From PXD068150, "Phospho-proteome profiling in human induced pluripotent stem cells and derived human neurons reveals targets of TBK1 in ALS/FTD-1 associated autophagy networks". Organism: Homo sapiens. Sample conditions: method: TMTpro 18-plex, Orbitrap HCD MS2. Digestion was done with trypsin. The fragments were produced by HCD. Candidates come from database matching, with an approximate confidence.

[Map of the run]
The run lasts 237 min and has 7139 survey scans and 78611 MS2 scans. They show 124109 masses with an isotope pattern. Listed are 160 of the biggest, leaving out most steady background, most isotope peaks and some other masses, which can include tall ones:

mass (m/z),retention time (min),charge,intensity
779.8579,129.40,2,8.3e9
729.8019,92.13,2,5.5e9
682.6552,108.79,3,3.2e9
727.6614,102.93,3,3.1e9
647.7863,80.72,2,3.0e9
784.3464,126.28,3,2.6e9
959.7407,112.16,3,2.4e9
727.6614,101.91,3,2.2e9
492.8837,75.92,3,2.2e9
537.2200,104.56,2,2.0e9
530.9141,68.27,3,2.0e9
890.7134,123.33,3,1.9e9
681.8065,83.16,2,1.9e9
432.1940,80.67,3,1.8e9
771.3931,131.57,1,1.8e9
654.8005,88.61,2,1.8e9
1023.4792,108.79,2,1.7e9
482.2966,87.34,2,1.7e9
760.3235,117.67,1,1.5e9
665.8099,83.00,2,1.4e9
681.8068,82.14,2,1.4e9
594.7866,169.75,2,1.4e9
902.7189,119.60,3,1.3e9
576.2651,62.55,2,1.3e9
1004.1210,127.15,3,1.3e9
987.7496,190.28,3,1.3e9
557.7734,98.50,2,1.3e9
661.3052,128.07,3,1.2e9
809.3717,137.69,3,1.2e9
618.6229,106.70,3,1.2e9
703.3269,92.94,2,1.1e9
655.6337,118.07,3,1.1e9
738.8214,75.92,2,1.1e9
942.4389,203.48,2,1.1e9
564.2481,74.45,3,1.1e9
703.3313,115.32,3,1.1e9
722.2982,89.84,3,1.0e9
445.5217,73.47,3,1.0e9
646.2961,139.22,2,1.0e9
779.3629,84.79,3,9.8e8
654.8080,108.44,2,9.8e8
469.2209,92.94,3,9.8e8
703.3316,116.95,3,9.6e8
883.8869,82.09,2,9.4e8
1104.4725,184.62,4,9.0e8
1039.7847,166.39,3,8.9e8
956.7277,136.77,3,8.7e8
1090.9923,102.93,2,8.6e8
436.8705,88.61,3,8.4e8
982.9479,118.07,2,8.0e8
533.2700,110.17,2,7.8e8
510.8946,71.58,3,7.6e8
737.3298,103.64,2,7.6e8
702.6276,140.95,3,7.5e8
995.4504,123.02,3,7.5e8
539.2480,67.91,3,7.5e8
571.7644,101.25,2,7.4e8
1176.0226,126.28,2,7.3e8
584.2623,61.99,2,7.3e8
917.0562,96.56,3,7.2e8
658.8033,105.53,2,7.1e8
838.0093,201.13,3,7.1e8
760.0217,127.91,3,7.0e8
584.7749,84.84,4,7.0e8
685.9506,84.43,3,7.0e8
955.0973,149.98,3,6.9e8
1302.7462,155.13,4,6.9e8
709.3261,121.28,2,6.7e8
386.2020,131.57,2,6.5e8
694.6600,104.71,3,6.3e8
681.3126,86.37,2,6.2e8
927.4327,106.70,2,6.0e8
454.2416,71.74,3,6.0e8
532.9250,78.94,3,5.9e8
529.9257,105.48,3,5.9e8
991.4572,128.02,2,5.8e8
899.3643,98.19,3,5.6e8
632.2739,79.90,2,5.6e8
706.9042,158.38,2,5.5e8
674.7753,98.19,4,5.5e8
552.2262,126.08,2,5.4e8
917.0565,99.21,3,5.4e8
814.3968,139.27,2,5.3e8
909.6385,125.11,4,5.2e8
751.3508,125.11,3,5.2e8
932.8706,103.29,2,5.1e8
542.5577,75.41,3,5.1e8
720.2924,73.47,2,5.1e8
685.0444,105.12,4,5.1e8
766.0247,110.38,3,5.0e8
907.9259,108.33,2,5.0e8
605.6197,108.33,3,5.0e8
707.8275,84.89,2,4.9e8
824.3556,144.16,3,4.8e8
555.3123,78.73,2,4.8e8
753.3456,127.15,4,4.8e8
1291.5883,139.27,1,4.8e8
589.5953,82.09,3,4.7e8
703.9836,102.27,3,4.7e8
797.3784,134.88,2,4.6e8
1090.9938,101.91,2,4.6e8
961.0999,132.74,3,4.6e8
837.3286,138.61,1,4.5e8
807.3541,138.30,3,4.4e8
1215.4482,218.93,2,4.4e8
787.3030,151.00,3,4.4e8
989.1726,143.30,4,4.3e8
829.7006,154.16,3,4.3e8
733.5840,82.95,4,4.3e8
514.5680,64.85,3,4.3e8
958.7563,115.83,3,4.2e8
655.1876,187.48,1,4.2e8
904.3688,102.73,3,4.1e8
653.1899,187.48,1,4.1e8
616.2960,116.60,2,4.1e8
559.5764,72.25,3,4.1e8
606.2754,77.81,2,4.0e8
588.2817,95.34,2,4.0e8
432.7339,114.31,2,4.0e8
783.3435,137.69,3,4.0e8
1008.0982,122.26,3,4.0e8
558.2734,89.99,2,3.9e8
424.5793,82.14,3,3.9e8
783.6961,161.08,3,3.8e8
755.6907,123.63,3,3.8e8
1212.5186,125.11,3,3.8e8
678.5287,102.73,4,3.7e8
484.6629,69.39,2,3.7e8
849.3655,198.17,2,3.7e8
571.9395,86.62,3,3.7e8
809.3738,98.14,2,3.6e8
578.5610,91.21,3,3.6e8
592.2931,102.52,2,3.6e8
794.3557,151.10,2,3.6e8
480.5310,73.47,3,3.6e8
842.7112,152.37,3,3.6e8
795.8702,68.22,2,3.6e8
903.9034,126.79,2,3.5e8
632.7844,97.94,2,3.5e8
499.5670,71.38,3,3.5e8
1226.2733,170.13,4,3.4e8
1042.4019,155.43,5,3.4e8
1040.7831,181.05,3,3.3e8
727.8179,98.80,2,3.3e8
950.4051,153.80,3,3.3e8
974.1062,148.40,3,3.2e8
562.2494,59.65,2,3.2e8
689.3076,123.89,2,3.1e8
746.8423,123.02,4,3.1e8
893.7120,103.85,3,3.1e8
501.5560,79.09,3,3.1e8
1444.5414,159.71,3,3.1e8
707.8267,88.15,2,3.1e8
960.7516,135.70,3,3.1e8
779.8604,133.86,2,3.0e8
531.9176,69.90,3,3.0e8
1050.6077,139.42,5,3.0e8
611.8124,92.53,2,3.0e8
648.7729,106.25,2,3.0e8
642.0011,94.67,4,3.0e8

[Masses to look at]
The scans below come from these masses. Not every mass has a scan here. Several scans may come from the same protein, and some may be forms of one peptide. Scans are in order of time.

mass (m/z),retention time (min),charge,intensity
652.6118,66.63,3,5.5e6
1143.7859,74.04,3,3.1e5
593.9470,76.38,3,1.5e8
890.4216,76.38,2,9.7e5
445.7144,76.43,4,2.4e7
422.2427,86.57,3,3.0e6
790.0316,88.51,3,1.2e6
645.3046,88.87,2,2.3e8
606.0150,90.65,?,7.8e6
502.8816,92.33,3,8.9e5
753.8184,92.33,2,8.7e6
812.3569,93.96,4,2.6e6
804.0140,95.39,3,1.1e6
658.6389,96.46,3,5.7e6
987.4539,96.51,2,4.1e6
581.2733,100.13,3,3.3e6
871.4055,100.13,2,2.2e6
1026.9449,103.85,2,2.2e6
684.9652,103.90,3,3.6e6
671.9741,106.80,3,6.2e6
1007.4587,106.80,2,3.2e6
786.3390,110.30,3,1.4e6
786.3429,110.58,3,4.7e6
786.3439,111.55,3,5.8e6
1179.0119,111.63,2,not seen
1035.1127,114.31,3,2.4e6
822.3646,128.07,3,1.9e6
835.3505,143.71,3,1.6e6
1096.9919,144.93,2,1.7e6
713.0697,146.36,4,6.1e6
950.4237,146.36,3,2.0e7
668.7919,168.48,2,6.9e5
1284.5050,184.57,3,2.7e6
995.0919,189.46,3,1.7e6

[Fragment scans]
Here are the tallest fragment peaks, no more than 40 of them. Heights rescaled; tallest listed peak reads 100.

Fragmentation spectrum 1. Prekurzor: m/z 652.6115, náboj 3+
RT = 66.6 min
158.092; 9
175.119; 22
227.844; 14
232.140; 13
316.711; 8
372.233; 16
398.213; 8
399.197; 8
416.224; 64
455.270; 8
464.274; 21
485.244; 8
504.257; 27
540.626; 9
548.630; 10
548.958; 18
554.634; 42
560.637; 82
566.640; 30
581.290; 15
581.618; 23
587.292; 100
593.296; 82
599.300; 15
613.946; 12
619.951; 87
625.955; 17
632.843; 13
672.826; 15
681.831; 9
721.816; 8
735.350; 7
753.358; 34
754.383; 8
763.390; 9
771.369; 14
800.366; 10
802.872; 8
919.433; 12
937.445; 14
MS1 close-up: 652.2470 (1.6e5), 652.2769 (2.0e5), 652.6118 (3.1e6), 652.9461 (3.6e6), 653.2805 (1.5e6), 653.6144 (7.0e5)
Labelled peaks: prec-H3PO4(3+) = 619.951; y4 = 416.224; y8-H3PO4 = 753.358; b6-H3PO4(2+) = 504.257; y1 = 175.119; b4-H3PO4(2+) = 372.233; b8-H3PO4(2+) = 581.290; y6-H3PO4 = 599.300; y2 = 232.140; y1-NH3 = 158.092; y4-H2O = 398.213; b10-H3PO4(2+) = 721.816; y5-H3PO4 = 485.244; y4-NH3 = 399.197
Peptide: [+304.2071]-GRRS[+79.9663]PS[+79.9663]PGNS[+79.9663]PSGR
Probability correct: 95%

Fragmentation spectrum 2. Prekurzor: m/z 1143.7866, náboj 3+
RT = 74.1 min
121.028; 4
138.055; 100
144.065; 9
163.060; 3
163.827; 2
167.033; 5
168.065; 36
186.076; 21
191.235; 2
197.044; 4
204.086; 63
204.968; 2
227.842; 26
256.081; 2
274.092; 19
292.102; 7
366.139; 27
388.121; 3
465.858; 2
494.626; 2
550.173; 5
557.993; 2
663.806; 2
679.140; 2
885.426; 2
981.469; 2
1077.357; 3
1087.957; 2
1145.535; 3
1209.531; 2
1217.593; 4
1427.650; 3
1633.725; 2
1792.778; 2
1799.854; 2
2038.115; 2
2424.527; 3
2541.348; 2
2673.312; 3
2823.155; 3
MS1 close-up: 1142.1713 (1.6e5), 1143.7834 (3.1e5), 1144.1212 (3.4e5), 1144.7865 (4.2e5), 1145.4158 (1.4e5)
Labelled peaks: no ion series assigned
Peptide: none found

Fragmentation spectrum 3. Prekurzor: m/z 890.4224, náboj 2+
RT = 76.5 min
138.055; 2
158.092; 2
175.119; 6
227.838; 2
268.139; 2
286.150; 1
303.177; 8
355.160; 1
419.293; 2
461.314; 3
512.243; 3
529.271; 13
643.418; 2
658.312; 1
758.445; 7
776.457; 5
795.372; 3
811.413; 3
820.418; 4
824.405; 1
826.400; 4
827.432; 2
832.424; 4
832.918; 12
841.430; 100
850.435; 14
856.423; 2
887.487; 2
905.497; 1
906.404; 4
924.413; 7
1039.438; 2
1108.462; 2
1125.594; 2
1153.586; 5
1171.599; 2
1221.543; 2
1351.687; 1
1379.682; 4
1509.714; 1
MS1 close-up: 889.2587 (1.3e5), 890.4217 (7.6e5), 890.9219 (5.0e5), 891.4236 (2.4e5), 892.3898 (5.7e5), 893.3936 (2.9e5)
Labelled peaks: prec-H3PO4(2+) = 841.430; y4 = 529.271; y2 = 303.177; y7 = 924.413; b4-H3PO4 = 758.445; y1 = 175.119; b7-H3PO4 = 1153.586; b9-H3PO4 = 1379.682; y7-H2O = 906.404; y6 = 795.372; y4-NH3 = 512.243; b1 = 461.314; b3-H3PO4 = 643.418; b5-H3PO4 = 887.487; y8 = 1039.438; y9-H3PO4 = 1108.462; y10-H3PO4 = 1221.543; b4 = 856.423; y1-NH3 = 158.092; y2-NH3 = 286.150; int PEQ = 355.160; y5 = 658.312
Peptide: [+304.2071]-RLS[+79.9663]DEHEPEQR
Probability correct: 99%

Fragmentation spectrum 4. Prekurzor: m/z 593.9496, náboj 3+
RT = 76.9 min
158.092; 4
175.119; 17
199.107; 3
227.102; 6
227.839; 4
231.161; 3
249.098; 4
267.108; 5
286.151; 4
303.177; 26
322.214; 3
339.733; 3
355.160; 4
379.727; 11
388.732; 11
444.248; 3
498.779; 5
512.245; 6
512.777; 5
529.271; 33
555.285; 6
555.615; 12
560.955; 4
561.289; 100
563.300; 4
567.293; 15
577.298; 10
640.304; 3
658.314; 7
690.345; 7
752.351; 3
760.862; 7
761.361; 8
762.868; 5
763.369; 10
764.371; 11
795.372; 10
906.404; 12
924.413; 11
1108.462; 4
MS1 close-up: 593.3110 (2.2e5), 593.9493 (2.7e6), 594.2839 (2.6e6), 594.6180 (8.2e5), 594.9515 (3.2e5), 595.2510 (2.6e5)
The same neutral mass as scan 3, in a different charge state and at about the same time. Recurring here: that scan's y1, y2, y4, y5, y6 and y7.
Labelled peaks: prec-H3PO4(3+) = 561.289; y4 = 529.271; y2 = 303.177; y1 = 175.119; y7-H2O = 906.404; b4-H3PO4(2+) = 379.727; y7 = 924.413; y6 = 795.372; b7-H3PO4(2+) = 577.298; y5 = 658.314; b9-H3PO4(2+) = 690.345; y4-NH3 = 512.245; int EP = 227.102; int EH = 267.108; b6-H3PO4(2+) = 512.777; y2-NH3 = 286.151; int PEQ = 355.160; y1-NH3 = 158.092; int EH-H2O = 249.098; y9-H3PO4 = 1108.462; b5-H3PO4(2+) = 444.248; b1(2+) = 231.161; y5-H2O = 640.304; b3-H3PO4(2+) = 322.214; int EP-CO = 199.107
Peptide: [+304.2071]-RLS[+79.9663]DEHEPEQR
Probability correct: 99%

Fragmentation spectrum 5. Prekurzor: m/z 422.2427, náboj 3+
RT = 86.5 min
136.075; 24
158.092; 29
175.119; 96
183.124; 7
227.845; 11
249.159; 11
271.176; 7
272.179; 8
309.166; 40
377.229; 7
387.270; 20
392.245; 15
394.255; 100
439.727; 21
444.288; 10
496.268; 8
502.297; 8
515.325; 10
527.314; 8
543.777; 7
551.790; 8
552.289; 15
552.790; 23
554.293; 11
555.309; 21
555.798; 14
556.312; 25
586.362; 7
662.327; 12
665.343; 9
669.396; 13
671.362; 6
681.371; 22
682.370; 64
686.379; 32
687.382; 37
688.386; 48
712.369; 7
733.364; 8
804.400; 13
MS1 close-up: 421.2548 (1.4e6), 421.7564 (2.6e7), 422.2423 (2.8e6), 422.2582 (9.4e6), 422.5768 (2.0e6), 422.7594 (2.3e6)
Labelled peaks: y1 = 175.119; y1-NH3 = 158.092; b5(2+) = 439.727; y3 = 387.270; y7 = 804.400; y5 = 662.327; b2-NH3 = 515.325; b6(2+) = 496.268; y4 = 502.297; y6 = 733.364; b3-NH3 = 586.362
Peptide: [+304.2071]-RAAC[+57.0215]DLVR
Probability correct: 99%

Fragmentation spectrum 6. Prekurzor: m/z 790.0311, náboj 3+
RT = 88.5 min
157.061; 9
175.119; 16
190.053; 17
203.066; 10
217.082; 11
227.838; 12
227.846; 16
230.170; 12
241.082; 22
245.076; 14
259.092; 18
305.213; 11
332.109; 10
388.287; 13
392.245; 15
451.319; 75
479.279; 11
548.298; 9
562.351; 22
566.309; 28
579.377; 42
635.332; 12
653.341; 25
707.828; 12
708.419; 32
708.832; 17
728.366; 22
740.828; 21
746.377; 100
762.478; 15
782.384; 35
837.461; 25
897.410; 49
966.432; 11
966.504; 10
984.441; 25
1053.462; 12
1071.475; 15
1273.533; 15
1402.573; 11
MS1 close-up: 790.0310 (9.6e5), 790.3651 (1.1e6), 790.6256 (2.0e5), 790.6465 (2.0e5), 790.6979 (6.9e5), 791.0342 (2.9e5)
Labelled peaks: y1 = 451.319; b6 = 897.410; y2 = 579.377; b5 = 782.384; y3 = 708.419; b3 = 566.309; y4 = 837.461; b7 = 984.441; b4 = 653.341; int EE-H2O = 241.082; y2-NH3 = 562.351; int EE = 259.092; b8 = 1071.475; b10 = 1273.533; b1 = 392.245; int ED = 245.076; b8-H2O = 1053.462; b4-H2O = 635.332; b7-H2O = 966.432; int SE = 217.082; tag ion = 305.213; b2 = 479.279; b11 = 1402.573; int DS = 203.066; int SED = 332.109; y5 = 966.504; b3-H2O = 548.298
Peptide: [+304.2071]-SSSSEDSSSDEEEEQK[+304.2071]
Probability correct: 99%

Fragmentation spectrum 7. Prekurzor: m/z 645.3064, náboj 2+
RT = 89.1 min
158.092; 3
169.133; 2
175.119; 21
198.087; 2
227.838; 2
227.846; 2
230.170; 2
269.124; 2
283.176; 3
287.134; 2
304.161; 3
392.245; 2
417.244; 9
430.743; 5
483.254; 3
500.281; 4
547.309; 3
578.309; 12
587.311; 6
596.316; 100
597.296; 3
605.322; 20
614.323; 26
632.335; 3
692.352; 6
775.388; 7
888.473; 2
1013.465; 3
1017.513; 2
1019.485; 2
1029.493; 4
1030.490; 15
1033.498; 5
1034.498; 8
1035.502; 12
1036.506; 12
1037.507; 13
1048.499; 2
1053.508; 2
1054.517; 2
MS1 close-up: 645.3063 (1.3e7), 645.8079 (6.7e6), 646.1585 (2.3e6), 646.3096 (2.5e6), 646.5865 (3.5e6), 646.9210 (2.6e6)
Labelled peaks: prec-H3PO4(2+) = 596.316; y5-H3PO4 = 614.323; y1 = 175.119; b3 = 578.309; y3 = 417.244; b5-H3PO4 = 775.388; b4 = 692.352; y4-H3PO4 = 500.281; y2 = 304.161; y1-NH3 = 158.092; b6-H3PO4 = 888.473; b1 = 392.245; y2-NH3 = 287.134; b7-H3PO4 = 1017.513
Peptide: [+304.2071]-SADNT[+79.9663]LER
Probability correct: 99%

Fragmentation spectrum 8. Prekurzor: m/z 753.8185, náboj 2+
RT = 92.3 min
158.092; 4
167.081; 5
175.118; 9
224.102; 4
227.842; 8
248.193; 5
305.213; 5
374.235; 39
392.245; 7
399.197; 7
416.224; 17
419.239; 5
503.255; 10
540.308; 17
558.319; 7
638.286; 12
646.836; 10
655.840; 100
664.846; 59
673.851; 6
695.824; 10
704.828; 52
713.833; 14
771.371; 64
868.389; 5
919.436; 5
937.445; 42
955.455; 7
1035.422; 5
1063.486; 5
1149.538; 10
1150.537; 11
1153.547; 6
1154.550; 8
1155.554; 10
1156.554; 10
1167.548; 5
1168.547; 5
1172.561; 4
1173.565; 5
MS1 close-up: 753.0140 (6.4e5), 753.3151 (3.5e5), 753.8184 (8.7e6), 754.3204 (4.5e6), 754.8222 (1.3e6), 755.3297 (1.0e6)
Labelled peaks: y8 = 771.371; prec-H3PO4(2+) = 704.828; y10-H3PO4 = 937.445; y4 = 416.224; b3-H3PO4 = 638.286; y5 = 503.255; y1 = 175.118; y4-NH3 = 399.197; y10 = 1035.422; tag ion = 305.213; y1-NH3 = 158.092
Peptide: [+304.2071]-S[+79.9663]PS[+79.9663]PGNSPSGR
Probability correct: 99%

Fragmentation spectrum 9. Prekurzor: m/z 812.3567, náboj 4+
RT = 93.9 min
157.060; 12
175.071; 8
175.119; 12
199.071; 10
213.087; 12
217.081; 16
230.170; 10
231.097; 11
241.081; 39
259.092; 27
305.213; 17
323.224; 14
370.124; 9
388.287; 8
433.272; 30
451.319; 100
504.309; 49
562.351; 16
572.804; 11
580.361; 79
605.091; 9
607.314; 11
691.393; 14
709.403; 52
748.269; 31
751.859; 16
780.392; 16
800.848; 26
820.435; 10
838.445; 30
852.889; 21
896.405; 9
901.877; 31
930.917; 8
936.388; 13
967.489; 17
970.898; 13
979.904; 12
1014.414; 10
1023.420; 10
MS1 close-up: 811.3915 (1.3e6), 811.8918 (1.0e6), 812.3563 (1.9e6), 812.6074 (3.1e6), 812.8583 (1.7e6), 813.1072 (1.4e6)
Labelled peaks: y1 = 451.319; y2 = 580.361; y3 = 709.403; b2 = 504.309; int EE-H2O = 241.081; b14(2+) = 901.877; b1 = 433.272; y4 = 838.445; int EE = 259.092; b12(2+) = 800.848; b14-H3PO4(2+) = 852.889; tag ion = 305.213; y5 = 967.489; y2-H2O = 562.351; b12-H3PO4(2+) = 751.859; int SE = 217.081; y3-H2O = 691.393; b15-H2O(2+) = 936.388; int SS-H2O = 157.060; b16-H2O(2+) = 979.904; int EE-CO = 231.097; b8(2+) = 572.804; b9-H3PO4(2+) = 607.314; b17-H2O(2+) = 1023.420; y4-H2O = 820.435; int SE-H2O = 199.071; b15-H3PO4(2+) = 896.405; int SS = 175.071
Peptide: [+304.2071]-QAPQGSRDS[+79.9663]SSDSDSSSSEEEEEK[+304.2071]
Probability correct: 70%
Alternative assignments: [+304.2071]-QAPQGS[+79.9663]RDSSSDSDSSSSEEEEEK[+304.2071] (10%); [+304.2071]-QAPQGSRDSS[+79.9663]SDSDSSSSEEEEEK[+304.2071] (10%); [+304.2071]-QAPQGSRDSSS[+79.9663]DSDSSSSEEEEEK[+304.2071] (10%)
Positional isomers that this scan does not fully resolve.

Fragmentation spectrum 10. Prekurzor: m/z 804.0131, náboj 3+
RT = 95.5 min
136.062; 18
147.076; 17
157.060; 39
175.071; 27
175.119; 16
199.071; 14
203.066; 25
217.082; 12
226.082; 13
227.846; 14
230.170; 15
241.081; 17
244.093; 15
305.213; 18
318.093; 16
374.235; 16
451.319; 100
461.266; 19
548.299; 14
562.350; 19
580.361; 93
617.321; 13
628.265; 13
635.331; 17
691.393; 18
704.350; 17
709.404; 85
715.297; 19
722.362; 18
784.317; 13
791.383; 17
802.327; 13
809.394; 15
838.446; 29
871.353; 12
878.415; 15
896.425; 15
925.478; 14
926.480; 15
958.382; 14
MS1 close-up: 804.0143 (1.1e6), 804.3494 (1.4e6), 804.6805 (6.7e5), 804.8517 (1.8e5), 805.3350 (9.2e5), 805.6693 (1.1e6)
Labelled peaks: y1 = 451.319; y2 = 580.361; y3 = 709.404; int SS-H2O = 157.060; y4 = 838.446; int SS = 175.071; int SD = 203.066; b4-H2O = 715.297; y2-H2O = 562.350; b2-H3PO4 = 461.266; y3-H2O = 691.393; b5-H3PO4 = 722.362; tag ion = 305.213; b4-H3PO4 = 635.331; int SS-CO = 147.076; int SDD = 318.093; b6-H3PO4 = 809.394; y5 M+1 = 926.480; b7-H3PO4 = 896.425; y5 = 925.478; b3-H3PO4 = 548.299; int SE-H2O = 199.071; b5-H2O = 802.327; b3-H2O = 628.265; int SE = 217.082
Peptide: [+304.2071]-S[+79.9663]SSSSSSSSSDDSEEEK[+304.2071]
Probability correct: 75%
Alternative assignments: [+304.2071]-SS[+79.9663]SSSSSSSSDDSEEEK[+304.2071] (15%)
Positional isomers that this scan does not fully resolve.

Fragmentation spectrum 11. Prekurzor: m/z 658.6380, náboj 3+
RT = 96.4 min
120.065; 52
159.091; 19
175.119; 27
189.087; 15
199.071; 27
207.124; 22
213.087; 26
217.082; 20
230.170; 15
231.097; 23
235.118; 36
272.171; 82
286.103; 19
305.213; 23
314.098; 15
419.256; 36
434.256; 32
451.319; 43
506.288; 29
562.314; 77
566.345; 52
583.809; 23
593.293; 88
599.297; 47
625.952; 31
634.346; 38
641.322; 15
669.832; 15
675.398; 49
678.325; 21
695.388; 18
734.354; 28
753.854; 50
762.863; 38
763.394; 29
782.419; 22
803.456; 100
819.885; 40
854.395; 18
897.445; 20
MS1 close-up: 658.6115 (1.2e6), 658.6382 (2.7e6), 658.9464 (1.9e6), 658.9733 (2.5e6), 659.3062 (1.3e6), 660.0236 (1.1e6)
Labelled peaks: b4 = 803.456; b2 = 562.314; y1 = 120.065; b11-H2O(2+) = 753.854; b3 = 675.398; b12(2+) = 819.885; b11(2+) = 762.863; int PH = 235.118; b1 = 434.256; b10(2+) = 734.354; int SE-H2O = 199.071; tag ion = 305.213; b7(2+) = 583.809; y2-H2O = 231.097; int PH-CO = 207.124; int SE = 217.082; b13-H2O(2+) = 854.395; int SE-CO = 189.087; b8(2+) = 641.322; b9(2+) = 669.832
Peptide: [+304.2071]-EQLQPHEN[+0.9840]GEGNSET
Probability correct: 98%

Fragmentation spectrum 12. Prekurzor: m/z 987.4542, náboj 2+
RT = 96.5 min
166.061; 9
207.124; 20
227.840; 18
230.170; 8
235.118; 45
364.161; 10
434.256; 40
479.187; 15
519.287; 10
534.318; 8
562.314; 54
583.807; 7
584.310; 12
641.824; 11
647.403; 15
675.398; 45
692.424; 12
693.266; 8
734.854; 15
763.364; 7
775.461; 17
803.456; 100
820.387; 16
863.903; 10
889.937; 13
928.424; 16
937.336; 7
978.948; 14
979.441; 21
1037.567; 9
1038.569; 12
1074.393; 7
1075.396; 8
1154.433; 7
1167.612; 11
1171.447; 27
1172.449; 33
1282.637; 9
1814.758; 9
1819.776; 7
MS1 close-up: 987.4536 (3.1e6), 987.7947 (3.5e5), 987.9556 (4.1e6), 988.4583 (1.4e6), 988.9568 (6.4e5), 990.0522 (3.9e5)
Same neutral mass as scan 11, in a different charge state and at about the same time. Recurring here: that scan's b1, b2, b3, b4 and b7(2+).
Labelled peaks: b4 = 803.456; b2 = 562.314; b3 = 675.398; int PH = 235.118; b1 = 434.256; y11 M+1 = 1172.449; y11 = 1171.447; int PH-CO = 207.124; a4 = 775.461; a3 = 647.403; int PHEN[+0.9840] = 479.187; int PHE = 364.161; b6 = 1037.567; a2 = 534.318; y10 M+1 = 1075.396; y7 = 693.266; b7(2+) = 583.807; y10 = 1074.393; y9 = 937.336
Peptide: [+304.2071]-EQLQPHEN[+0.9840]GEGNSET
Probability correct: 90%

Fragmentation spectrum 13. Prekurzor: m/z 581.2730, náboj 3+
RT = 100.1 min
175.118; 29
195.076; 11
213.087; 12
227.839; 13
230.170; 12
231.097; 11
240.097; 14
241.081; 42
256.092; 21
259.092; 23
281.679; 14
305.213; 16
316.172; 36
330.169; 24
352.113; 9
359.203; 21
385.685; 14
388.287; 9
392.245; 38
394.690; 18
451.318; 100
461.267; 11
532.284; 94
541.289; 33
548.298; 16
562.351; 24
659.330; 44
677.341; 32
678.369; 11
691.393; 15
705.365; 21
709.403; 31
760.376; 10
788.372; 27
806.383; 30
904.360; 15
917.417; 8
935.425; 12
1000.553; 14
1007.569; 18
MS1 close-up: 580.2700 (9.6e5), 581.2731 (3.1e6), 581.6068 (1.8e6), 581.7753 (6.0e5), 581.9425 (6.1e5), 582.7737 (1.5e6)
Labelled peaks: y1 = 451.318; b1 = 392.245; b4-H3PO4 = 677.341; y3 = 709.403; b5-H3PO4 = 806.383; y2-H2O = 562.351; tag ion = 305.213; b3-H3PO4 = 548.298; y3-H2O = 691.393; b5 = 904.360; y2-H2O(2+) = 281.679; b6-H3PO4 = 935.425; b2-H2O = 461.267
Peptide: [+304.2071]-SSS[+79.9663]EEEEEK[+304.2071]
Probability correct: 60%
Alternative assignments: [+304.2071]-SS[+79.9663]SEEEEEK[+304.2071] (35%)
Positional isomers that this scan does not fully resolve.

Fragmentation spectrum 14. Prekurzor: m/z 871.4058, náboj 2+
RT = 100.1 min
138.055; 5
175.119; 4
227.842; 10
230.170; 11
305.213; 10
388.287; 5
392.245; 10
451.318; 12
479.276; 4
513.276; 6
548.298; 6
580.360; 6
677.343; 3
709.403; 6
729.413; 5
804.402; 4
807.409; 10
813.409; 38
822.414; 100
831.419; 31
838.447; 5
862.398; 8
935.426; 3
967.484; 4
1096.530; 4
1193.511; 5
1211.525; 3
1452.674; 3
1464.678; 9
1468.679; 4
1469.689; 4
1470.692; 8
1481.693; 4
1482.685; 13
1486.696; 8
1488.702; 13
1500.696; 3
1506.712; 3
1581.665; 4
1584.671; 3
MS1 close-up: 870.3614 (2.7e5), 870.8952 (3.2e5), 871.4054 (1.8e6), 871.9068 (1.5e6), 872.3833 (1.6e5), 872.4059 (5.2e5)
Labelled peaks: prec-H3PO4(2+) = 822.414; y1 = 451.318; tag ion = 305.213; b1 = 392.245; prec-H2O(2+) = 862.398; b3-H3PO4 = 548.298; y2 = 580.360; y3 = 709.403; b8-H3PO4 = 1193.511; y4 = 838.447; y5 = 967.484; y6 = 1096.530; b2 = 479.276; b4-H3PO4 = 677.343; b6-H3PO4 = 935.426
Peptide: [+304.2071]-SSS[+79.9663]EEEEEK[+304.2071]
Probability correct: 98%

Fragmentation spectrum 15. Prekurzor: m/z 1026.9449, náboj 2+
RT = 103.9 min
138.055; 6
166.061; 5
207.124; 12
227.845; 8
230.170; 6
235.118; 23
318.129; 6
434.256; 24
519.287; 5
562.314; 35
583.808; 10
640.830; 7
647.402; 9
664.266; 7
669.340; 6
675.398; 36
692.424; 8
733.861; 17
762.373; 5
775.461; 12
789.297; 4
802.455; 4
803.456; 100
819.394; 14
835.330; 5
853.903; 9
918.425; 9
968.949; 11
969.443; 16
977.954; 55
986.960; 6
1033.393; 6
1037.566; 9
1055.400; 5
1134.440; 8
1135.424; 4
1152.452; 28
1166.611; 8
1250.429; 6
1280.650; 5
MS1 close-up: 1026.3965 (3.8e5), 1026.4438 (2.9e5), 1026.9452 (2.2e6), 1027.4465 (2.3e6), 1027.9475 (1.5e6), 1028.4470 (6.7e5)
Against scan 12, the neutral mass is about 78.98 Da heavier. The peaks in common include that scan's b1, b2, b3, b4, b6 and b7(2+). Shifted by that mass: scan 12's y11 to 1250.429.
Labelled peaks: b4 = 803.456; prec-H3PO4(2+) = 977.954; b3 = 675.398; b2 = 562.314; y11-H3PO4 = 1152.452; b1 = 434.256; int PH = 235.118; b10(2+) = 733.861; b12(2+) = 819.394; a4 = 775.461; int PH-CO = 207.124; b7(2+) = 583.808; b14-H3PO4(2+) = 918.425; b6 = 1037.566; a3 = 647.402; b13-H3PO4(2+) = 853.903; b7 = 1166.611; int PHENGE = 664.266; b8(2+) = 640.830; y3-H3PO4 = 318.129; b9(2+) = 669.340; y11 = 1250.429; y10-H3PO4 = 1055.400; b8 = 1280.650; b11(2+) = 762.373; y8-H3PO4 = 789.297
Peptide: [+304.2071]-EQLQPHENGEGNS[+79.9663]ET
Probability correct: 95%

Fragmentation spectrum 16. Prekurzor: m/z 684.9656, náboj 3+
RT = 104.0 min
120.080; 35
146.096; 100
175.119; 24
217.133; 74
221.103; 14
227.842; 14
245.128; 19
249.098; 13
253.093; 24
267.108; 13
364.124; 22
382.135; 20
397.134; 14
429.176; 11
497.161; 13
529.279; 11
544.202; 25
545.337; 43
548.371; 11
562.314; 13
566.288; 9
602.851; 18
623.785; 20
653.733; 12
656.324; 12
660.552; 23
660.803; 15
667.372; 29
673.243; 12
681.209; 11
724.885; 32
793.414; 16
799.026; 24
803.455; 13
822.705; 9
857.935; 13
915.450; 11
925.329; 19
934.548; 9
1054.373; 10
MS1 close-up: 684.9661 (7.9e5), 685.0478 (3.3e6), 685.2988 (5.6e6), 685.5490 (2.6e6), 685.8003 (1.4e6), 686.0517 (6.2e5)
Labelled peaks: b4 = 803.455; b2 = 562.314
Peptide: [+304.2071]-EQLQPHENGEGNS[+79.9663]ET
Probability correct: 55%

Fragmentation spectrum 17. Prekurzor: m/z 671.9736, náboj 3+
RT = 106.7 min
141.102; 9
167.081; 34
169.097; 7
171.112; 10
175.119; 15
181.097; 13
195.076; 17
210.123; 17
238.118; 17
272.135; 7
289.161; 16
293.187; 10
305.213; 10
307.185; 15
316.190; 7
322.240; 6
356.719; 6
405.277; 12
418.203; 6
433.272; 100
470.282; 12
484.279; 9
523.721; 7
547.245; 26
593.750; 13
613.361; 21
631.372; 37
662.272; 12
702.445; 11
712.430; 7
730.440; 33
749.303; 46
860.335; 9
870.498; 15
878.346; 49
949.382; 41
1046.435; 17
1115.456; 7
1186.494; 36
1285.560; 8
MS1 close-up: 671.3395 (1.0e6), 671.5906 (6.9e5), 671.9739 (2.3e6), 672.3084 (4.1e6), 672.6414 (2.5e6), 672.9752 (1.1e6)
Labelled peaks: b1 = 433.272; y7 = 878.346; y6 = 749.303; y8 = 949.382; b3 = 631.372; y11-H3PO4 = 1186.494; b4 = 730.440; y4 = 547.245; b3-H2O = 613.361; y9 = 1046.435; y2 = 289.161; b6-H3PO4 = 870.498; y1 = 175.119; y11-H3PO4(2+) = 593.750; a1 = 405.277; y5 = 662.272; a4 = 702.445; tag ion = 305.213; int VA = 171.112; y7-H2O = 860.335; int PA-CO = 141.102; y12-H3PO4 = 1285.560; y9(2+) = 523.721; int PA = 169.097; y2-NH3 = 272.135; y10-H3PO4 = 1115.456; b4-H2O = 712.430; y3 = 418.203
Peptide: [+304.2071]-QPTVAS[+79.9663]PAESDEENR
Probability correct: 99%

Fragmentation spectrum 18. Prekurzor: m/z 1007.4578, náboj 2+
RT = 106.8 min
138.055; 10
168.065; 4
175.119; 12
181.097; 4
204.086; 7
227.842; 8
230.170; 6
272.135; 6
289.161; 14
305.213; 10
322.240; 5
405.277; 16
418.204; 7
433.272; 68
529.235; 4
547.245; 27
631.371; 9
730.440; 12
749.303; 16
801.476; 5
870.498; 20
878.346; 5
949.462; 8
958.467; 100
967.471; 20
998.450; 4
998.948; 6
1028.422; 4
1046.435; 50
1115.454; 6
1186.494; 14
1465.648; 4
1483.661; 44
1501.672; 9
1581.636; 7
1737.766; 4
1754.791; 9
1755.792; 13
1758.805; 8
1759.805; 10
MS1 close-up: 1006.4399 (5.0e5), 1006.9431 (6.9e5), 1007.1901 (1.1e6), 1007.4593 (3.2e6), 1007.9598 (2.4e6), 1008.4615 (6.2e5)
The same neutral mass as scan 17, at another charge and at about the same time. The peaks in common include that scan's b4, y1, y2, y3, y4, y6, y7 and y9.
Labelled peaks: prec-H3PO4(2+) = 958.467; b1 = 433.272; y9 = 1046.435; y14-H3PO4 = 1483.661; y4 = 547.245; b6-H3PO4 = 870.498; y6 = 749.303; a1 = 405.277; y11-H3PO4 = 1186.494; y2 = 289.161; y1 = 175.119; b4 = 730.440; tag ion = 305.213; b3 = 631.371; y3 = 418.204; y14 = 1581.636; y2-NH3 = 272.135; prec-NH3(2+) = 998.948; y10-H3PO4 = 1115.454; b5 = 801.476; y7 = 878.346; y9-H2O = 1028.422; y4-H2O = 529.235; prec-H2O(2+) = 998.450
Peptide: [+304.2071]-QPTVAS[+79.9663]PAESDEENR
Probability correct: 99%

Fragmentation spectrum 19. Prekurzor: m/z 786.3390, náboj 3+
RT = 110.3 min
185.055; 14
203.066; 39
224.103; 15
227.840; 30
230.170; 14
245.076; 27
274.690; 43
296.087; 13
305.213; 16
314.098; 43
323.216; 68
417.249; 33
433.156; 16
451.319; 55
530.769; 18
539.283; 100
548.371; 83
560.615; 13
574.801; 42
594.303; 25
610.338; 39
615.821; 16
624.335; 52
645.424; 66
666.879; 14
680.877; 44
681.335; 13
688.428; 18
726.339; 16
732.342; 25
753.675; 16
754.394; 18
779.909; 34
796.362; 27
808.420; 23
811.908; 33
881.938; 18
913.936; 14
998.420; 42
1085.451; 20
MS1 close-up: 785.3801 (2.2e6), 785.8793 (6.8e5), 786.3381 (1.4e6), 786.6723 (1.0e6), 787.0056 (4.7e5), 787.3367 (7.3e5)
Labelled peaks: y2 = 548.371; y3(2+) = 323.216; y3 = 645.424; y1 = 451.319; y2(2+) = 274.690; b7 = 998.420; b5 = 796.362; b3 = 594.303; y11-H3PO4(2+) = 732.342; b8 = 1085.451; prec-H3PO4(3+) = 753.675; tag ion = 305.213; b4 = 681.335
Peptide: [+304.2071]-SSDSDSDSSS[+79.9663]EDEPPK[+304.2071]
Probability correct: 50%
Alternative assignments: [+304.2071]-SSDSDSDSS[+79.9663]SEDEPPK[+304.2071] (35%)
Positional isomers that this scan does not fully resolve.

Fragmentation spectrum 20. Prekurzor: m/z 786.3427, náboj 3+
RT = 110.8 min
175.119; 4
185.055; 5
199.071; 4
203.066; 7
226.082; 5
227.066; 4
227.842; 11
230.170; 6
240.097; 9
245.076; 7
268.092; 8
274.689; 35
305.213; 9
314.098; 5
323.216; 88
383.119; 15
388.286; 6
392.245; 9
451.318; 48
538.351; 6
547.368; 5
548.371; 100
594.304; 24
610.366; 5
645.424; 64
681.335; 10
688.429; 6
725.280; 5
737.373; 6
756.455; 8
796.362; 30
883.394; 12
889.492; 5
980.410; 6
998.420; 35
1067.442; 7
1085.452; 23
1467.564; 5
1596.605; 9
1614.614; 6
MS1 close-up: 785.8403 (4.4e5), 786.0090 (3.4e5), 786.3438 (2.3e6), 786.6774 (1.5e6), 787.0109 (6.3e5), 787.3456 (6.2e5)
Labelled peaks: y2 = 548.371; y3(2+) = 323.216; y3 = 645.424; y1 = 451.318; y2(2+) = 274.689; b7 = 998.420; b5 = 796.362; b3 = 594.304; b8 = 1085.452; b6 = 883.394; b4 = 681.335; tag ion = 305.213; b1 = 392.245; y4-H2O = 756.455; b8-H2O = 1067.442; int ED = 245.076; int SD = 203.066; b13-H3PO4 = 1614.614; b7-H2O = 980.410; int SD-H2O = 185.055; y5 = 889.492; int ED-H2O = 227.066
Peptide: [+304.2071]-SSDSDSDSSS[+79.9663]EDEPPK[+304.2071]
Probability correct: 60%
Alternative assignments: [+304.2071]-SSDSDSDSS[+79.9663]SEDEPPK[+304.2071] (35%)
Positional isomers that this scan does not fully resolve.

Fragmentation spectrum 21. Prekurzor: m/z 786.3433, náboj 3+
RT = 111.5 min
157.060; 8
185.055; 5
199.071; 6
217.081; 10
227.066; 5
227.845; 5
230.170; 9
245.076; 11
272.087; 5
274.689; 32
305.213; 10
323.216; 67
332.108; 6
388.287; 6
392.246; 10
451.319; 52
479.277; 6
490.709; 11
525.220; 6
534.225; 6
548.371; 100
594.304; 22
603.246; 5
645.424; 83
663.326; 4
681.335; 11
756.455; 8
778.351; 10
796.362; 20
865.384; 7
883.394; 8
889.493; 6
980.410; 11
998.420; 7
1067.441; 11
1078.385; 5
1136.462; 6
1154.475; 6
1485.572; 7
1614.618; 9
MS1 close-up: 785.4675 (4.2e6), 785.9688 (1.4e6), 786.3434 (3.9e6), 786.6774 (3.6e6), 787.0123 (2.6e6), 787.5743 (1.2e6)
Labelled peaks: y2 = 548.371; y3 = 645.424; y3(2+) = 323.216; y1 = 451.319; y2(2+) = 274.689; b3 = 594.304; b5 = 796.362; b7-H2O = 980.410; int ED = 245.076; b8-H3PO4 = 1067.441; b4 = 681.335; int SE = 217.081; b5-H2O = 778.351; b1 = 392.246; tag ion = 305.213; b13-H3PO4 = 1614.618; b6 = 883.394; y4-H2O = 756.455; b7 = 998.420; b6-H2O = 865.384; b12-H3PO4 = 1485.572; b2 = 479.277; int SE-H2O = 199.071; y5 = 889.493; b9-H3PO4 = 1154.475; int SED = 332.108; int ED-H2O = 227.066; b4-H2O = 663.326
Peptide: [+304.2071]-SSDSDSDS[+79.9663]SSEDEPPK[+304.2071]
Probability correct: 65%
Alternative assignments: [+304.2071]-SSDSDS[+79.9663]DSSSEDEPPK[+304.2071] (20%); [+304.2071]-SSDSDSDSS[+79.9663]SEDEPPK[+304.2071] (5%)
Positional isomers that this scan does not fully resolve.

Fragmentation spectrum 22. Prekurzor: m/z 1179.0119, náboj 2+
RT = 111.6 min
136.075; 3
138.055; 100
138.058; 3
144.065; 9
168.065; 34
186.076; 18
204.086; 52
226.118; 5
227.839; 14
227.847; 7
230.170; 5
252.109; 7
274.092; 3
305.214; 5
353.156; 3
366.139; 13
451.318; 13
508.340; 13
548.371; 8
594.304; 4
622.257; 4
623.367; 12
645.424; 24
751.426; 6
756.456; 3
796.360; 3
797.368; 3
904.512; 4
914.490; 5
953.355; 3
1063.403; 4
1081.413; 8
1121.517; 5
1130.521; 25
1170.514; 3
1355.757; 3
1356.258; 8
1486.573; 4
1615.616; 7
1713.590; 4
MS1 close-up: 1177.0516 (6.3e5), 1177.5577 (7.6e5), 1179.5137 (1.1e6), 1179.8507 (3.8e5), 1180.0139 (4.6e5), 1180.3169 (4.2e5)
Labelled peaks: y3 = 645.424; y1 = 451.318; y2 = 548.371; tag ion = 305.214; b3 = 594.304; y4-H2O = 756.456; b5 M+1 = 797.368; b5 = 796.360
Peptide: [+304.2071]-SSDSDS[+79.9663]DSSSEDEPPK[+304.2071]
Probability correct: 45%
Alternative assignments: [+304.2071]-SSDSDSDS[+79.9663]SSEDEPPK[+304.2071] (20%); [+304.2071]-SSDSDSDSSS[+79.9663]EDEPPK[+304.2071] (15%); [+304.2071]-SSDSDSDSS[+79.9663]SEDEPPK[+304.2071] (10%)
Positional isomers that this scan does not fully resolve.

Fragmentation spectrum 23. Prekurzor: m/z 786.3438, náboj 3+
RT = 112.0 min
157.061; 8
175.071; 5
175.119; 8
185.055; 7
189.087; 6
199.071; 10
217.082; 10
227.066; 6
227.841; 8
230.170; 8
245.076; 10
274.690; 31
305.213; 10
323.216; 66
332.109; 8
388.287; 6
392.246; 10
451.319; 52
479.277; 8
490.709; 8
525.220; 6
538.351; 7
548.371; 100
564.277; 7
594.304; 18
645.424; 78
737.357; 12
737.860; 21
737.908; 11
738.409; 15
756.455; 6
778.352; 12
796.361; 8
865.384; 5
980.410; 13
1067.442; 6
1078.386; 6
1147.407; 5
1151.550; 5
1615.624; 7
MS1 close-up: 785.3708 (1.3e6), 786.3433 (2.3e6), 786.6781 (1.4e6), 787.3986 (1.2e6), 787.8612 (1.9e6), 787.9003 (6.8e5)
Labelled peaks: y2 = 548.371; y3 = 645.424; y3(2+) = 323.216; y1 = 451.319; y2(2+) = 274.690; b3 = 594.304; b7-H3PO4 = 980.410; b5-H2O = 778.352; b1 = 392.246; int SE = 217.082; int ED = 245.076; tag ion = 305.213; int SE-H2O = 199.071; int SS-H2O = 157.061; b2 = 479.277; int SED = 332.109; b5 = 796.361; b8-H3PO4 = 1067.442; b7 = 1078.386; y4-H2O = 756.455; int SE-CO = 189.087; int ED-H2O = 227.066; int SS = 175.071; b8-H2O = 1147.407; b6-H3PO4 = 865.384
Peptide: [+304.2071]-SSDSDS[+79.9663]DSSSEDEPPK[+304.2071]
Probability correct: 85%
Alternative assignments: [+304.2071]-SSDS[+79.9663]DSDSSSEDEPPK[+304.2071] (10%)
Positional isomers that this scan does not fully resolve.

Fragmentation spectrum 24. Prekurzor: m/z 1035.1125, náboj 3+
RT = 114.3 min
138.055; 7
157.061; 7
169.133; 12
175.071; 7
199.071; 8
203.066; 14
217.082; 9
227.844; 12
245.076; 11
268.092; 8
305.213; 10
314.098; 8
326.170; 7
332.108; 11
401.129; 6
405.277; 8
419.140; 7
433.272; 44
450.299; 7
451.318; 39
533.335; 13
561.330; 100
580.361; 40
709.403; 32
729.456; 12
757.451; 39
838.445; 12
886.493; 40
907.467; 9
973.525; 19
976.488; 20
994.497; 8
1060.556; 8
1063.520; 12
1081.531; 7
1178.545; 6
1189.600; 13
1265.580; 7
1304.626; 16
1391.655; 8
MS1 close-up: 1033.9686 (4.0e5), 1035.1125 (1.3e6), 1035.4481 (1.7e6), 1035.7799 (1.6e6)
Labelled peaks: b2 = 561.330; b1 = 433.272; y2 = 580.361; b5 = 886.493; b4 = 757.451; y1 = 451.318; y3 = 709.403; b6 = 973.525; b9 = 1304.626; int DS = 203.066; a2 = 533.335; b8 = 1189.600; y4 = 838.445; a4 = 729.456; int SED = 332.108; int ED = 245.076; tag ion = 305.213; int ES = 217.082; y5-H3PO4 = 907.467; y6-H3PO4 = 994.497; b10 = 1391.655; int SED-H2O = 314.098; a1 = 405.277; b7 = 1060.556; int ES-H2O = 199.071; int SS = 175.071; int SS-H2O = 157.061; y7-H3PO4 = 1081.531; int SSED = 419.140; int PVE = 326.170
Peptide: [+304.2071]-QQPVESSEDSSDESDSSS[+79.9663]EEEK[+304.2071]
Probability correct: 85%
Alternative assignments: [+304.2071]-QQPVESSEDSSDESDSS[+79.9663]SEEEK[+304.2071] (10%)
Positional isomers that this scan does not fully resolve.

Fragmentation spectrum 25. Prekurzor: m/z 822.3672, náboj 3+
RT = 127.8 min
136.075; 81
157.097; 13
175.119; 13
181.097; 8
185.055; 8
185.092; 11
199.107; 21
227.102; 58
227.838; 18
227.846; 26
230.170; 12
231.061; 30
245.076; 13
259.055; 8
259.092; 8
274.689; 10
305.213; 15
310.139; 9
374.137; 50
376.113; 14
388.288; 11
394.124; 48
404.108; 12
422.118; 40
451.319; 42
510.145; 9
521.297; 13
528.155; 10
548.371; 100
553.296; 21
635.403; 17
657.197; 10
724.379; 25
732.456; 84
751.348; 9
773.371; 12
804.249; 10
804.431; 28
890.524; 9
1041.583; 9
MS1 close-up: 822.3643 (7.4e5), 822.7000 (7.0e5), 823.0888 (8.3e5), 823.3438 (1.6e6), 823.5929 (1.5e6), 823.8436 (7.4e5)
Labelled peaks: y2 = 548.371; y4 = 732.456; int PEM[+15.9949] = 374.137; y1 = 451.319; y10(2+) = 724.379; y7(2+) = 553.296; y3 = 635.403; tag ion = 305.213; y7-CH4SO(2+) = 521.297; y11-NH3(2+) = 773.371; y2(2+) = 274.689; b5-H2O = 528.155; b6-H2O = 657.197; b7 = 804.249; y7-CH4SO = 1041.583
Peptide: EADDDEEVDDNIPEM[+15.9949]PSPK[+304.2071]
Probability correct: 90%

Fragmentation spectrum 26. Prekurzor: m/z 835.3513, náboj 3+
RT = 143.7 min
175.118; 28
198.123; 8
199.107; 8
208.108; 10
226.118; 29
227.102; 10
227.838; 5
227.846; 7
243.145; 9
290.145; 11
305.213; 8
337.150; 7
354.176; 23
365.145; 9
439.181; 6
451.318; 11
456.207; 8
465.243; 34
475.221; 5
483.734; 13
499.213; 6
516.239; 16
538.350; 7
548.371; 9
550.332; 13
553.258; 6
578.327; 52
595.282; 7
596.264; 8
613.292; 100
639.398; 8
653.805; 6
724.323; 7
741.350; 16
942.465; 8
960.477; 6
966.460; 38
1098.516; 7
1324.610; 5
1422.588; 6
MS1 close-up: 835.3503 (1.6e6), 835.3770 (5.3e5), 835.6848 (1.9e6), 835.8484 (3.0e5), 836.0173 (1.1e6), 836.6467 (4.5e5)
Labelled peaks: y5 = 613.292; b2 = 578.327; y8 = 966.460; b1 = 465.243; int PQ = 226.118; y1 = 175.118; int PQQ = 354.176; y4 = 516.239; y6 = 741.350; y8(2+) = 483.734; a2 = 550.332; y2 = 290.145; int PE = 227.102; tag ion = 305.213; int PQ-CO = 198.123; y5-NH3 = 596.264; int PT = 199.107; y6-NH3 = 724.323; y5-H2O = 595.282; int PPED = 439.181; b6-H3PO4 = 960.477; y4-NH3 = 499.213; y8-NH3(2+) = 475.221
Peptide: [+304.2071]-C[+57.0215]LPTS[+79.9663]DSS[+79.9663]PEPQQPPEDR
Probability correct: 35%
Alternative assignments: [+304.2071]-C[+57.0215]LPT[+79.9663]SDSS[+79.9663]PEPQQPPEDR (20%); [+304.2071]-C[+57.0215]LPTSDS[+79.9663]S[+79.9663]PEPQQPPEDR (15%); [+304.2071]-C[+57.0215]LPTS[+79.9663]DS[+79.9663]SPEPQQPPEDR (10%)
Positional isomers that this scan does not fully resolve.

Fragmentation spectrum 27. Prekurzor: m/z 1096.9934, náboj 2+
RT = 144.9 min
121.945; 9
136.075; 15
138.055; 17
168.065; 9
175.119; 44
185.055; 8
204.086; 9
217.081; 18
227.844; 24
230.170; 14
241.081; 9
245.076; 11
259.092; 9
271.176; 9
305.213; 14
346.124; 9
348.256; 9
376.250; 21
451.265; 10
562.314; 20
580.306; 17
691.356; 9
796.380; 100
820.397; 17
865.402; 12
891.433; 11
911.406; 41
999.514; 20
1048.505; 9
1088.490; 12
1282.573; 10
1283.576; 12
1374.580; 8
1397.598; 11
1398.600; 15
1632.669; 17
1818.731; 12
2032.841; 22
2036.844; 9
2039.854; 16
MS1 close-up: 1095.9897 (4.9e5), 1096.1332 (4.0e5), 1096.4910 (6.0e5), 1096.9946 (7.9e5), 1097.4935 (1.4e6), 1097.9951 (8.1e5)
Labelled peaks: y6 = 796.380; y1 = 175.119; y7 = 911.406; b1 = 376.250; b3 = 562.314; int SE = 217.081; b5 = 820.397; y4 = 580.306; immonium Y = 136.075; b10 M+1 = 1398.600; tag ion = 305.213; b9 M+1 = 1283.576; int DE = 245.076; b6 = 891.433; b10 = 1397.598; y3 = 451.265; b9 = 1282.573; int SEE = 346.124; b4 = 691.356; int EE-H2O = 241.081; a1 = 348.256; y2-NH3 = 271.176; int EE = 259.092
Peptide: [+304.2071]-AADEEAFEDN[+0.9840]SEEYIR
Probability correct: 99%

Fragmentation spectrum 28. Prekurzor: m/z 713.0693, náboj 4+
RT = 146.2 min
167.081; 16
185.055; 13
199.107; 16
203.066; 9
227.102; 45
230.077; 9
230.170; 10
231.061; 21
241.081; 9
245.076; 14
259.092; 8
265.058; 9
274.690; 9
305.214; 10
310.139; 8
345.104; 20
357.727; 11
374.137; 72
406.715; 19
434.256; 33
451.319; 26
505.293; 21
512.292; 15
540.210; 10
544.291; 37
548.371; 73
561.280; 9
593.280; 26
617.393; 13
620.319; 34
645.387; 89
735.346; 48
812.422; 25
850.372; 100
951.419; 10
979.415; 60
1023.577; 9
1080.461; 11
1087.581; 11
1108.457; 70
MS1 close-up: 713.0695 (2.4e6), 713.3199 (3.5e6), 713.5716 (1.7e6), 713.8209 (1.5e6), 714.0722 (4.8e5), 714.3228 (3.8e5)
Against scan 25, this peptide measures about 384.17 Da heavier. The peaks in common include scan 25's y1, y2 and y2(2+).
Labelled peaks: b5 = 850.372; y2 = 548.371; int PEM[+15.9949] = 374.137; b7 = 1108.457; b6 = 979.415; b4 = 735.346; int PE = 227.102; y7-H3PO4(2+) = 544.291; b3 = 620.319; b1 = 434.256; y7(2+) = 593.280; y1 = 451.319; y4 = 812.422; int DD = 231.061; b2 = 505.293; int DDN = 345.104; y4(2+) = 406.715; int PE-CO = 199.107; int DE = 245.076; y3-H3PO4 = 617.393; y7-H3PO4 = 1087.581; y4-H3PO4(2+) = 357.727; a7 = 1080.461; a6 = 951.419; tag ion = 305.214; y2(2+) = 274.690; int DN = 230.077; int EE-H2O = 241.081; int PS[+79.9663] = 265.058; y7-CH4SO(2+) = 561.280; int DD-CO = 203.066; int EE = 259.092
Peptide: [+304.2071]-EADDDEEVDDNIPEM[+15.9949]PS[+79.9663]PK[+304.2071]
Probability correct: 99%

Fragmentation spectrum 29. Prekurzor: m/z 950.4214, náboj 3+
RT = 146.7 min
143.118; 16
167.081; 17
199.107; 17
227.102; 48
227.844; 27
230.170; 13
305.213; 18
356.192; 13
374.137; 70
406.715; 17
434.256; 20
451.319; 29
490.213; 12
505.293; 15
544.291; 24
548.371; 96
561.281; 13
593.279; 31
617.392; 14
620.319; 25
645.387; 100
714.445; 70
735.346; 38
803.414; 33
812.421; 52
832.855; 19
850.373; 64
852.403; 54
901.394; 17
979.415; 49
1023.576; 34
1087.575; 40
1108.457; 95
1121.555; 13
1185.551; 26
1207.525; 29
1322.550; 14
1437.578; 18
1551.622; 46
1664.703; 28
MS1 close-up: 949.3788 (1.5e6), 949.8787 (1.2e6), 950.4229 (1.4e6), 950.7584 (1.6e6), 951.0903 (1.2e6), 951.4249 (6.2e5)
Same neutral mass as scan 28, in a different charge state and at about the same time. Recurring here: that scan's b5, b6, b7, y1, y2, y4, y4(2+) and y7(2+).
Labelled peaks: y2 = 548.371; b7 = 1108.457; y4-H3PO4 = 714.445; int PEM[+15.9949] = 374.137; b5 = 850.373; y4 = 812.421; b6 = 979.415; int PE = 227.102; b11 = 1551.622; y7-H3PO4 = 1087.575; b4 = 735.346; y7(2+) = 593.279; y1 = 451.319; b8 = 1207.525; b12 = 1664.703; y7 = 1185.551; b3 = 620.319; y7-H3PO4(2+) = 544.291; b1 = 434.256; b10 = 1437.578; tag ion = 305.213; int PE-CO = 199.107; y4(2+) = 406.715; b2 = 505.293; y3-H3PO4 = 617.392; b9 = 1322.550; y7-CH4SO = 1121.555; y7-CH4SO(2+) = 561.281
Peptide: [+304.2071]-EADDDEEVDDNIPEM[+15.9949]PS[+79.9663]PK[+304.2071]
Probability correct: 99%

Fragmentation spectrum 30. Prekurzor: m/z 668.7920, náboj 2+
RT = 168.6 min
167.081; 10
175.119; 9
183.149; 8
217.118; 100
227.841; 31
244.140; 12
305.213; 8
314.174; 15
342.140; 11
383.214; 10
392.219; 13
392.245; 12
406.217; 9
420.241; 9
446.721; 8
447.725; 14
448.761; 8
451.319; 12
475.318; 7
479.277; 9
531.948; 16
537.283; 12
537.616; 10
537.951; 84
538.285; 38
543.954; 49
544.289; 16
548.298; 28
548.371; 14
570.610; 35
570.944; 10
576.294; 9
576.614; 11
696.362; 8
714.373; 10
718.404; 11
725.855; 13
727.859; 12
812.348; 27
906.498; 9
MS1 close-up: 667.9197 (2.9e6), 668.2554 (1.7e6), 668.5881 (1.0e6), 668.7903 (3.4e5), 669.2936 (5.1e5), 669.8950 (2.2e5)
Labelled peaks: no ion series assigned
Peptide: not identified

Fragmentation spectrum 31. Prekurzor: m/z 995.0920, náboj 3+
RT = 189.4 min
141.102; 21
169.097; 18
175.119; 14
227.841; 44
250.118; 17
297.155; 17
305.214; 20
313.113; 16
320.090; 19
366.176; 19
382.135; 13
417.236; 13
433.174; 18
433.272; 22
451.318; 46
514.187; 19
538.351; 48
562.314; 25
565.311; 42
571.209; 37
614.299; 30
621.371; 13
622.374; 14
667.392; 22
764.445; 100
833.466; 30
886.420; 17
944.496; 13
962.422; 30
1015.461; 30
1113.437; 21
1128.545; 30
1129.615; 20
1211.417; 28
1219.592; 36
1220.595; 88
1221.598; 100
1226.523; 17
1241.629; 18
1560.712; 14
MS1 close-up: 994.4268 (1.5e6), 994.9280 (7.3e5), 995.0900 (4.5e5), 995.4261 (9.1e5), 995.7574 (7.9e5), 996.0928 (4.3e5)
Labelled peaks: y4 = 764.445; y2 = 538.351; y1 = 451.318; y8-H3PO4(2+) = 565.311; y5-H3PO4 = 833.466; y8(2+) = 614.299; prec-H3PO4(3+) = 962.422; b7 = 1211.417; b2 = 562.314; y3 = 667.392; b1 = 433.272; b7-H3PO4 = 1113.437; int PA-CO = 141.102; tag ion = 305.214; y8-H3PO4 = 1129.615; int M[+15.9949]GD = 320.090; int PA = 169.097; int IM[+15.9949]GD = 433.174; b8-H3PO4 = 1226.523; int PAQ = 297.155; y5-H3PO4(2+) = 417.236
Peptide: [+304.2071]-QES[+79.9663]S[+79.9663]GEEIIM[+15.9949]GDPAQS[+79.9663]PESK[+304.2071]
Probability correct: 95%

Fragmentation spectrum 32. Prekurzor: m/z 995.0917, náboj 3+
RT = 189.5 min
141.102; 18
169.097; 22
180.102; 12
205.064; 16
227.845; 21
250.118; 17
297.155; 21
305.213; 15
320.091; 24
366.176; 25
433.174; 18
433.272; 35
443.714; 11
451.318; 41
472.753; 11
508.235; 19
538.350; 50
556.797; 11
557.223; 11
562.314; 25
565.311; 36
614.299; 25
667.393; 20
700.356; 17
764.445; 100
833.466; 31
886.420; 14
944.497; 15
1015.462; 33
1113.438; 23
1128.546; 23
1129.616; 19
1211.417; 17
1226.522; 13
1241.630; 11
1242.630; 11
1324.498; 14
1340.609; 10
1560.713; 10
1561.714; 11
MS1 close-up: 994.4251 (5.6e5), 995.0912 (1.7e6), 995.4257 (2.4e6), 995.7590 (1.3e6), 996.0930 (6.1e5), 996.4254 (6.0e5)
The same precursor as scan 31 and at about the same time. Recurring here: that scan's b1, b2, b7, y1, y2, y3, y4 and y8(2+).
Labelled peaks: y4 = 764.445; y2 = 538.350; y1 = 451.318; y8-H3PO4(2+) = 565.311; b1 = 433.272; y5-H3PO4 = 833.466; b2 = 562.314; y8(2+) = 614.299; int M[+15.9949]GD = 320.091; b7-H3PO4 = 1113.438; int PA = 169.097; int PAQ = 297.155; y3 = 667.393; y8-H3PO4 = 1129.616; int IM[+15.9949]GD = 433.174; int PA-CO = 141.102; b7 = 1211.417; int M[+15.9949]G = 205.064; tag ion = 305.213; b8 = 1324.498; b8-H3PO4 = 1226.522
Peptide: [+304.2071]-QES[+79.9663]S[+79.9663]GEEIIM[+15.9949]GDPAQS[+79.9663]PESK[+304.2071]
Probability correct: 95%

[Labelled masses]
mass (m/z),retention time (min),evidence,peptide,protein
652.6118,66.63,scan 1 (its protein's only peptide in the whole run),[+304.2071]-GRRS[+79.9663]PS[+79.9663]PGNS[+79.9663]PSGR,MAP3K1 (rests on one peptide)
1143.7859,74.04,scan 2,unknown,-
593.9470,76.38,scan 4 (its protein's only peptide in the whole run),[+304.2071]-RLS[+79.9663]DEHEPEQR,DBR1 (rests on one peptide)
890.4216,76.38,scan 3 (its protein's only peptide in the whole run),[+304.2071]-RLS[+79.9663]DEHEPEQR,DBR1 (rests on one peptide)
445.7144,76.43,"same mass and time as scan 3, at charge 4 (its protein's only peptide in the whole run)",[+304.2071]-RLS[+79.9663]DEHEPEQR,DBR1 (rests on one peptide)
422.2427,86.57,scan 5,[+304.2071]-RAAC[+57.0215]DLVR,CSE1L
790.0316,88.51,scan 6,[+304.2071]-SSSSEDSSSDEEEEQK[+304.2071],NOLC1
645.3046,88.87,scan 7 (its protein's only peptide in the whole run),[+304.2071]-SADNT[+79.9663]LER,MAGI1 (rests on one peptide)
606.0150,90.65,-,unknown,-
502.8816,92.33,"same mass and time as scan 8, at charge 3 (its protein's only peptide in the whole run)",[+304.2071]-S[+79.9663]PS[+79.9663]PGNSPSGR,MAP3K1 (rests on one peptide)
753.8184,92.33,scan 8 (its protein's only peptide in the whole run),[+304.2071]-S[+79.9663]PS[+79.9663]PGNSPSGR,MAP3K1 (rests on one peptide)
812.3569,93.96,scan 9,[+304.2071]-QAPQGSRDS[+79.9663]SSDSDSSSSEEEEEK[+304.2071] (site uncertain),NOLC1
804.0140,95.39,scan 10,[+304.2071]-S[+79.9663]SSSSSSSSSDDSEEEK[+304.2071] (site uncertain),NOLC1
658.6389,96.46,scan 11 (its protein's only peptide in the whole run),[+304.2071]-EQLQPHEN[+0.9840]GEGNSET,ITGAV (rests on one peptide)
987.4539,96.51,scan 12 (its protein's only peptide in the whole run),[+304.2071]-EQLQPHEN[+0.9840]GEGNSET,ITGAV (rests on one peptide)
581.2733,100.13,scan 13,[+304.2071]-SSS[+79.9663]EEEEEK[+304.2071] (site uncertain),NOLC1 (or a close relative)
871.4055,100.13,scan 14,[+304.2071]-SSS[+79.9663]EEEEEK[+304.2071],NOLC1 (or a close relative)
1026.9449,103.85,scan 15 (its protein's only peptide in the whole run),[+304.2071]-EQLQPHENGEGNS[+79.9663]ET,ITGAV (rests on one peptide)
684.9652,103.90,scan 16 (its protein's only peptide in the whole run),[+304.2071]-EQLQPHENGEGNS[+79.9663]ET (uncertain),"ITGAV, if the peptide is right (rests on one peptide)"
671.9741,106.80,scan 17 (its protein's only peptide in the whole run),[+304.2071]-QPTVAS[+79.9663]PAESDEENR,SATB1 (rests on one peptide)
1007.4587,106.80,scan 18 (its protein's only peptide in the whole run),[+304.2071]-QPTVAS[+79.9663]PAESDEENR,SATB1 (rests on one peptide)
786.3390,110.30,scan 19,[+304.2071]-SSDSDSDSSS[+79.9663]EDEPPK[+304.2071] (site uncertain),NOLC1
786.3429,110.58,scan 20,[+304.2071]-SSDSDSDSSS[+79.9663]EDEPPK[+304.2071] (site uncertain),NOLC1
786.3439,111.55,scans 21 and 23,[+304.2071]-SSDSDS[+79.9663]DSSSEDEPPK[+304.2071] (site uncertain),NOLC1
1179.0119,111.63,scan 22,[+304.2071]-SSDSDS[+79.9663]DSSSEDEPPK[+304.2071] (site uncertain),NOLC1
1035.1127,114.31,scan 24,[+304.2071]-QQPVESSEDSSDESDSSS[+79.9663]EEEK[+304.2071] (site uncertain),NOLC1
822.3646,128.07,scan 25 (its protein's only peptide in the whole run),EADDDEEVDDNIPEM[+15.9949]PSPK[+304.2071],DNMT1 (rests on one peptide)
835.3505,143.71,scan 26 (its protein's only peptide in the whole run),[+304.2071]-C[+57.0215]LPTS[+79.9663]DSS[+79.9663]PEPQQPPEDR (site uncertain),CEP131 (rests on one peptide)
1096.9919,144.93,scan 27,[+304.2071]-AADEEAFEDN[+0.9840]SEEYIR,CSE1L
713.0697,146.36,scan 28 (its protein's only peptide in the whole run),[+304.2071]-EADDDEEVDDNIPEM[+15.9949]PS[+79.9663]PK[+304.2071],DNMT1 (rests on one peptide)
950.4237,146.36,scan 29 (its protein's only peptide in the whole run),[+304.2071]-EADDDEEVDDNIPEM[+15.9949]PS[+79.9663]PK[+304.2071],DNMT1 (rests on one peptide)
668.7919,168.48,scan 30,unknown,-
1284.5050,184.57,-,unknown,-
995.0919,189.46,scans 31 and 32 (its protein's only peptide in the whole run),[+304.2071]-QES[+79.9663]S[+79.9663]GEEIIM[+15.9949]GDPAQS[+79.9663]PESK[+304.2071],ZNF629 (rests on one peptide)

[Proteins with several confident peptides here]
- Scans 1 and 8: 2 peptides of Mitogen-activated protein kinase kinase kinase 1 (MAP3K1, Q13233). These scans cover residues 247-260 of its 1512 residues.
- Scans 5 and 27: 2 peptides of Exportin-2 (CSE1L, P55060). These scans cover residues 356-371 and 384-391 of its 971 residues.
- Scans 6, 9, 10, 13, 14, 19, 20, 21, 22, 23 and 24: 6 peptides of Nucleolar and coiled-body phosphoprotein 1 (NOLC1, Q14978). These scans cover residues 166-181, 218-234, 264-279, 316-337 and 461-484 of its 699 residues. 1 of the peptides could also come from a close relative.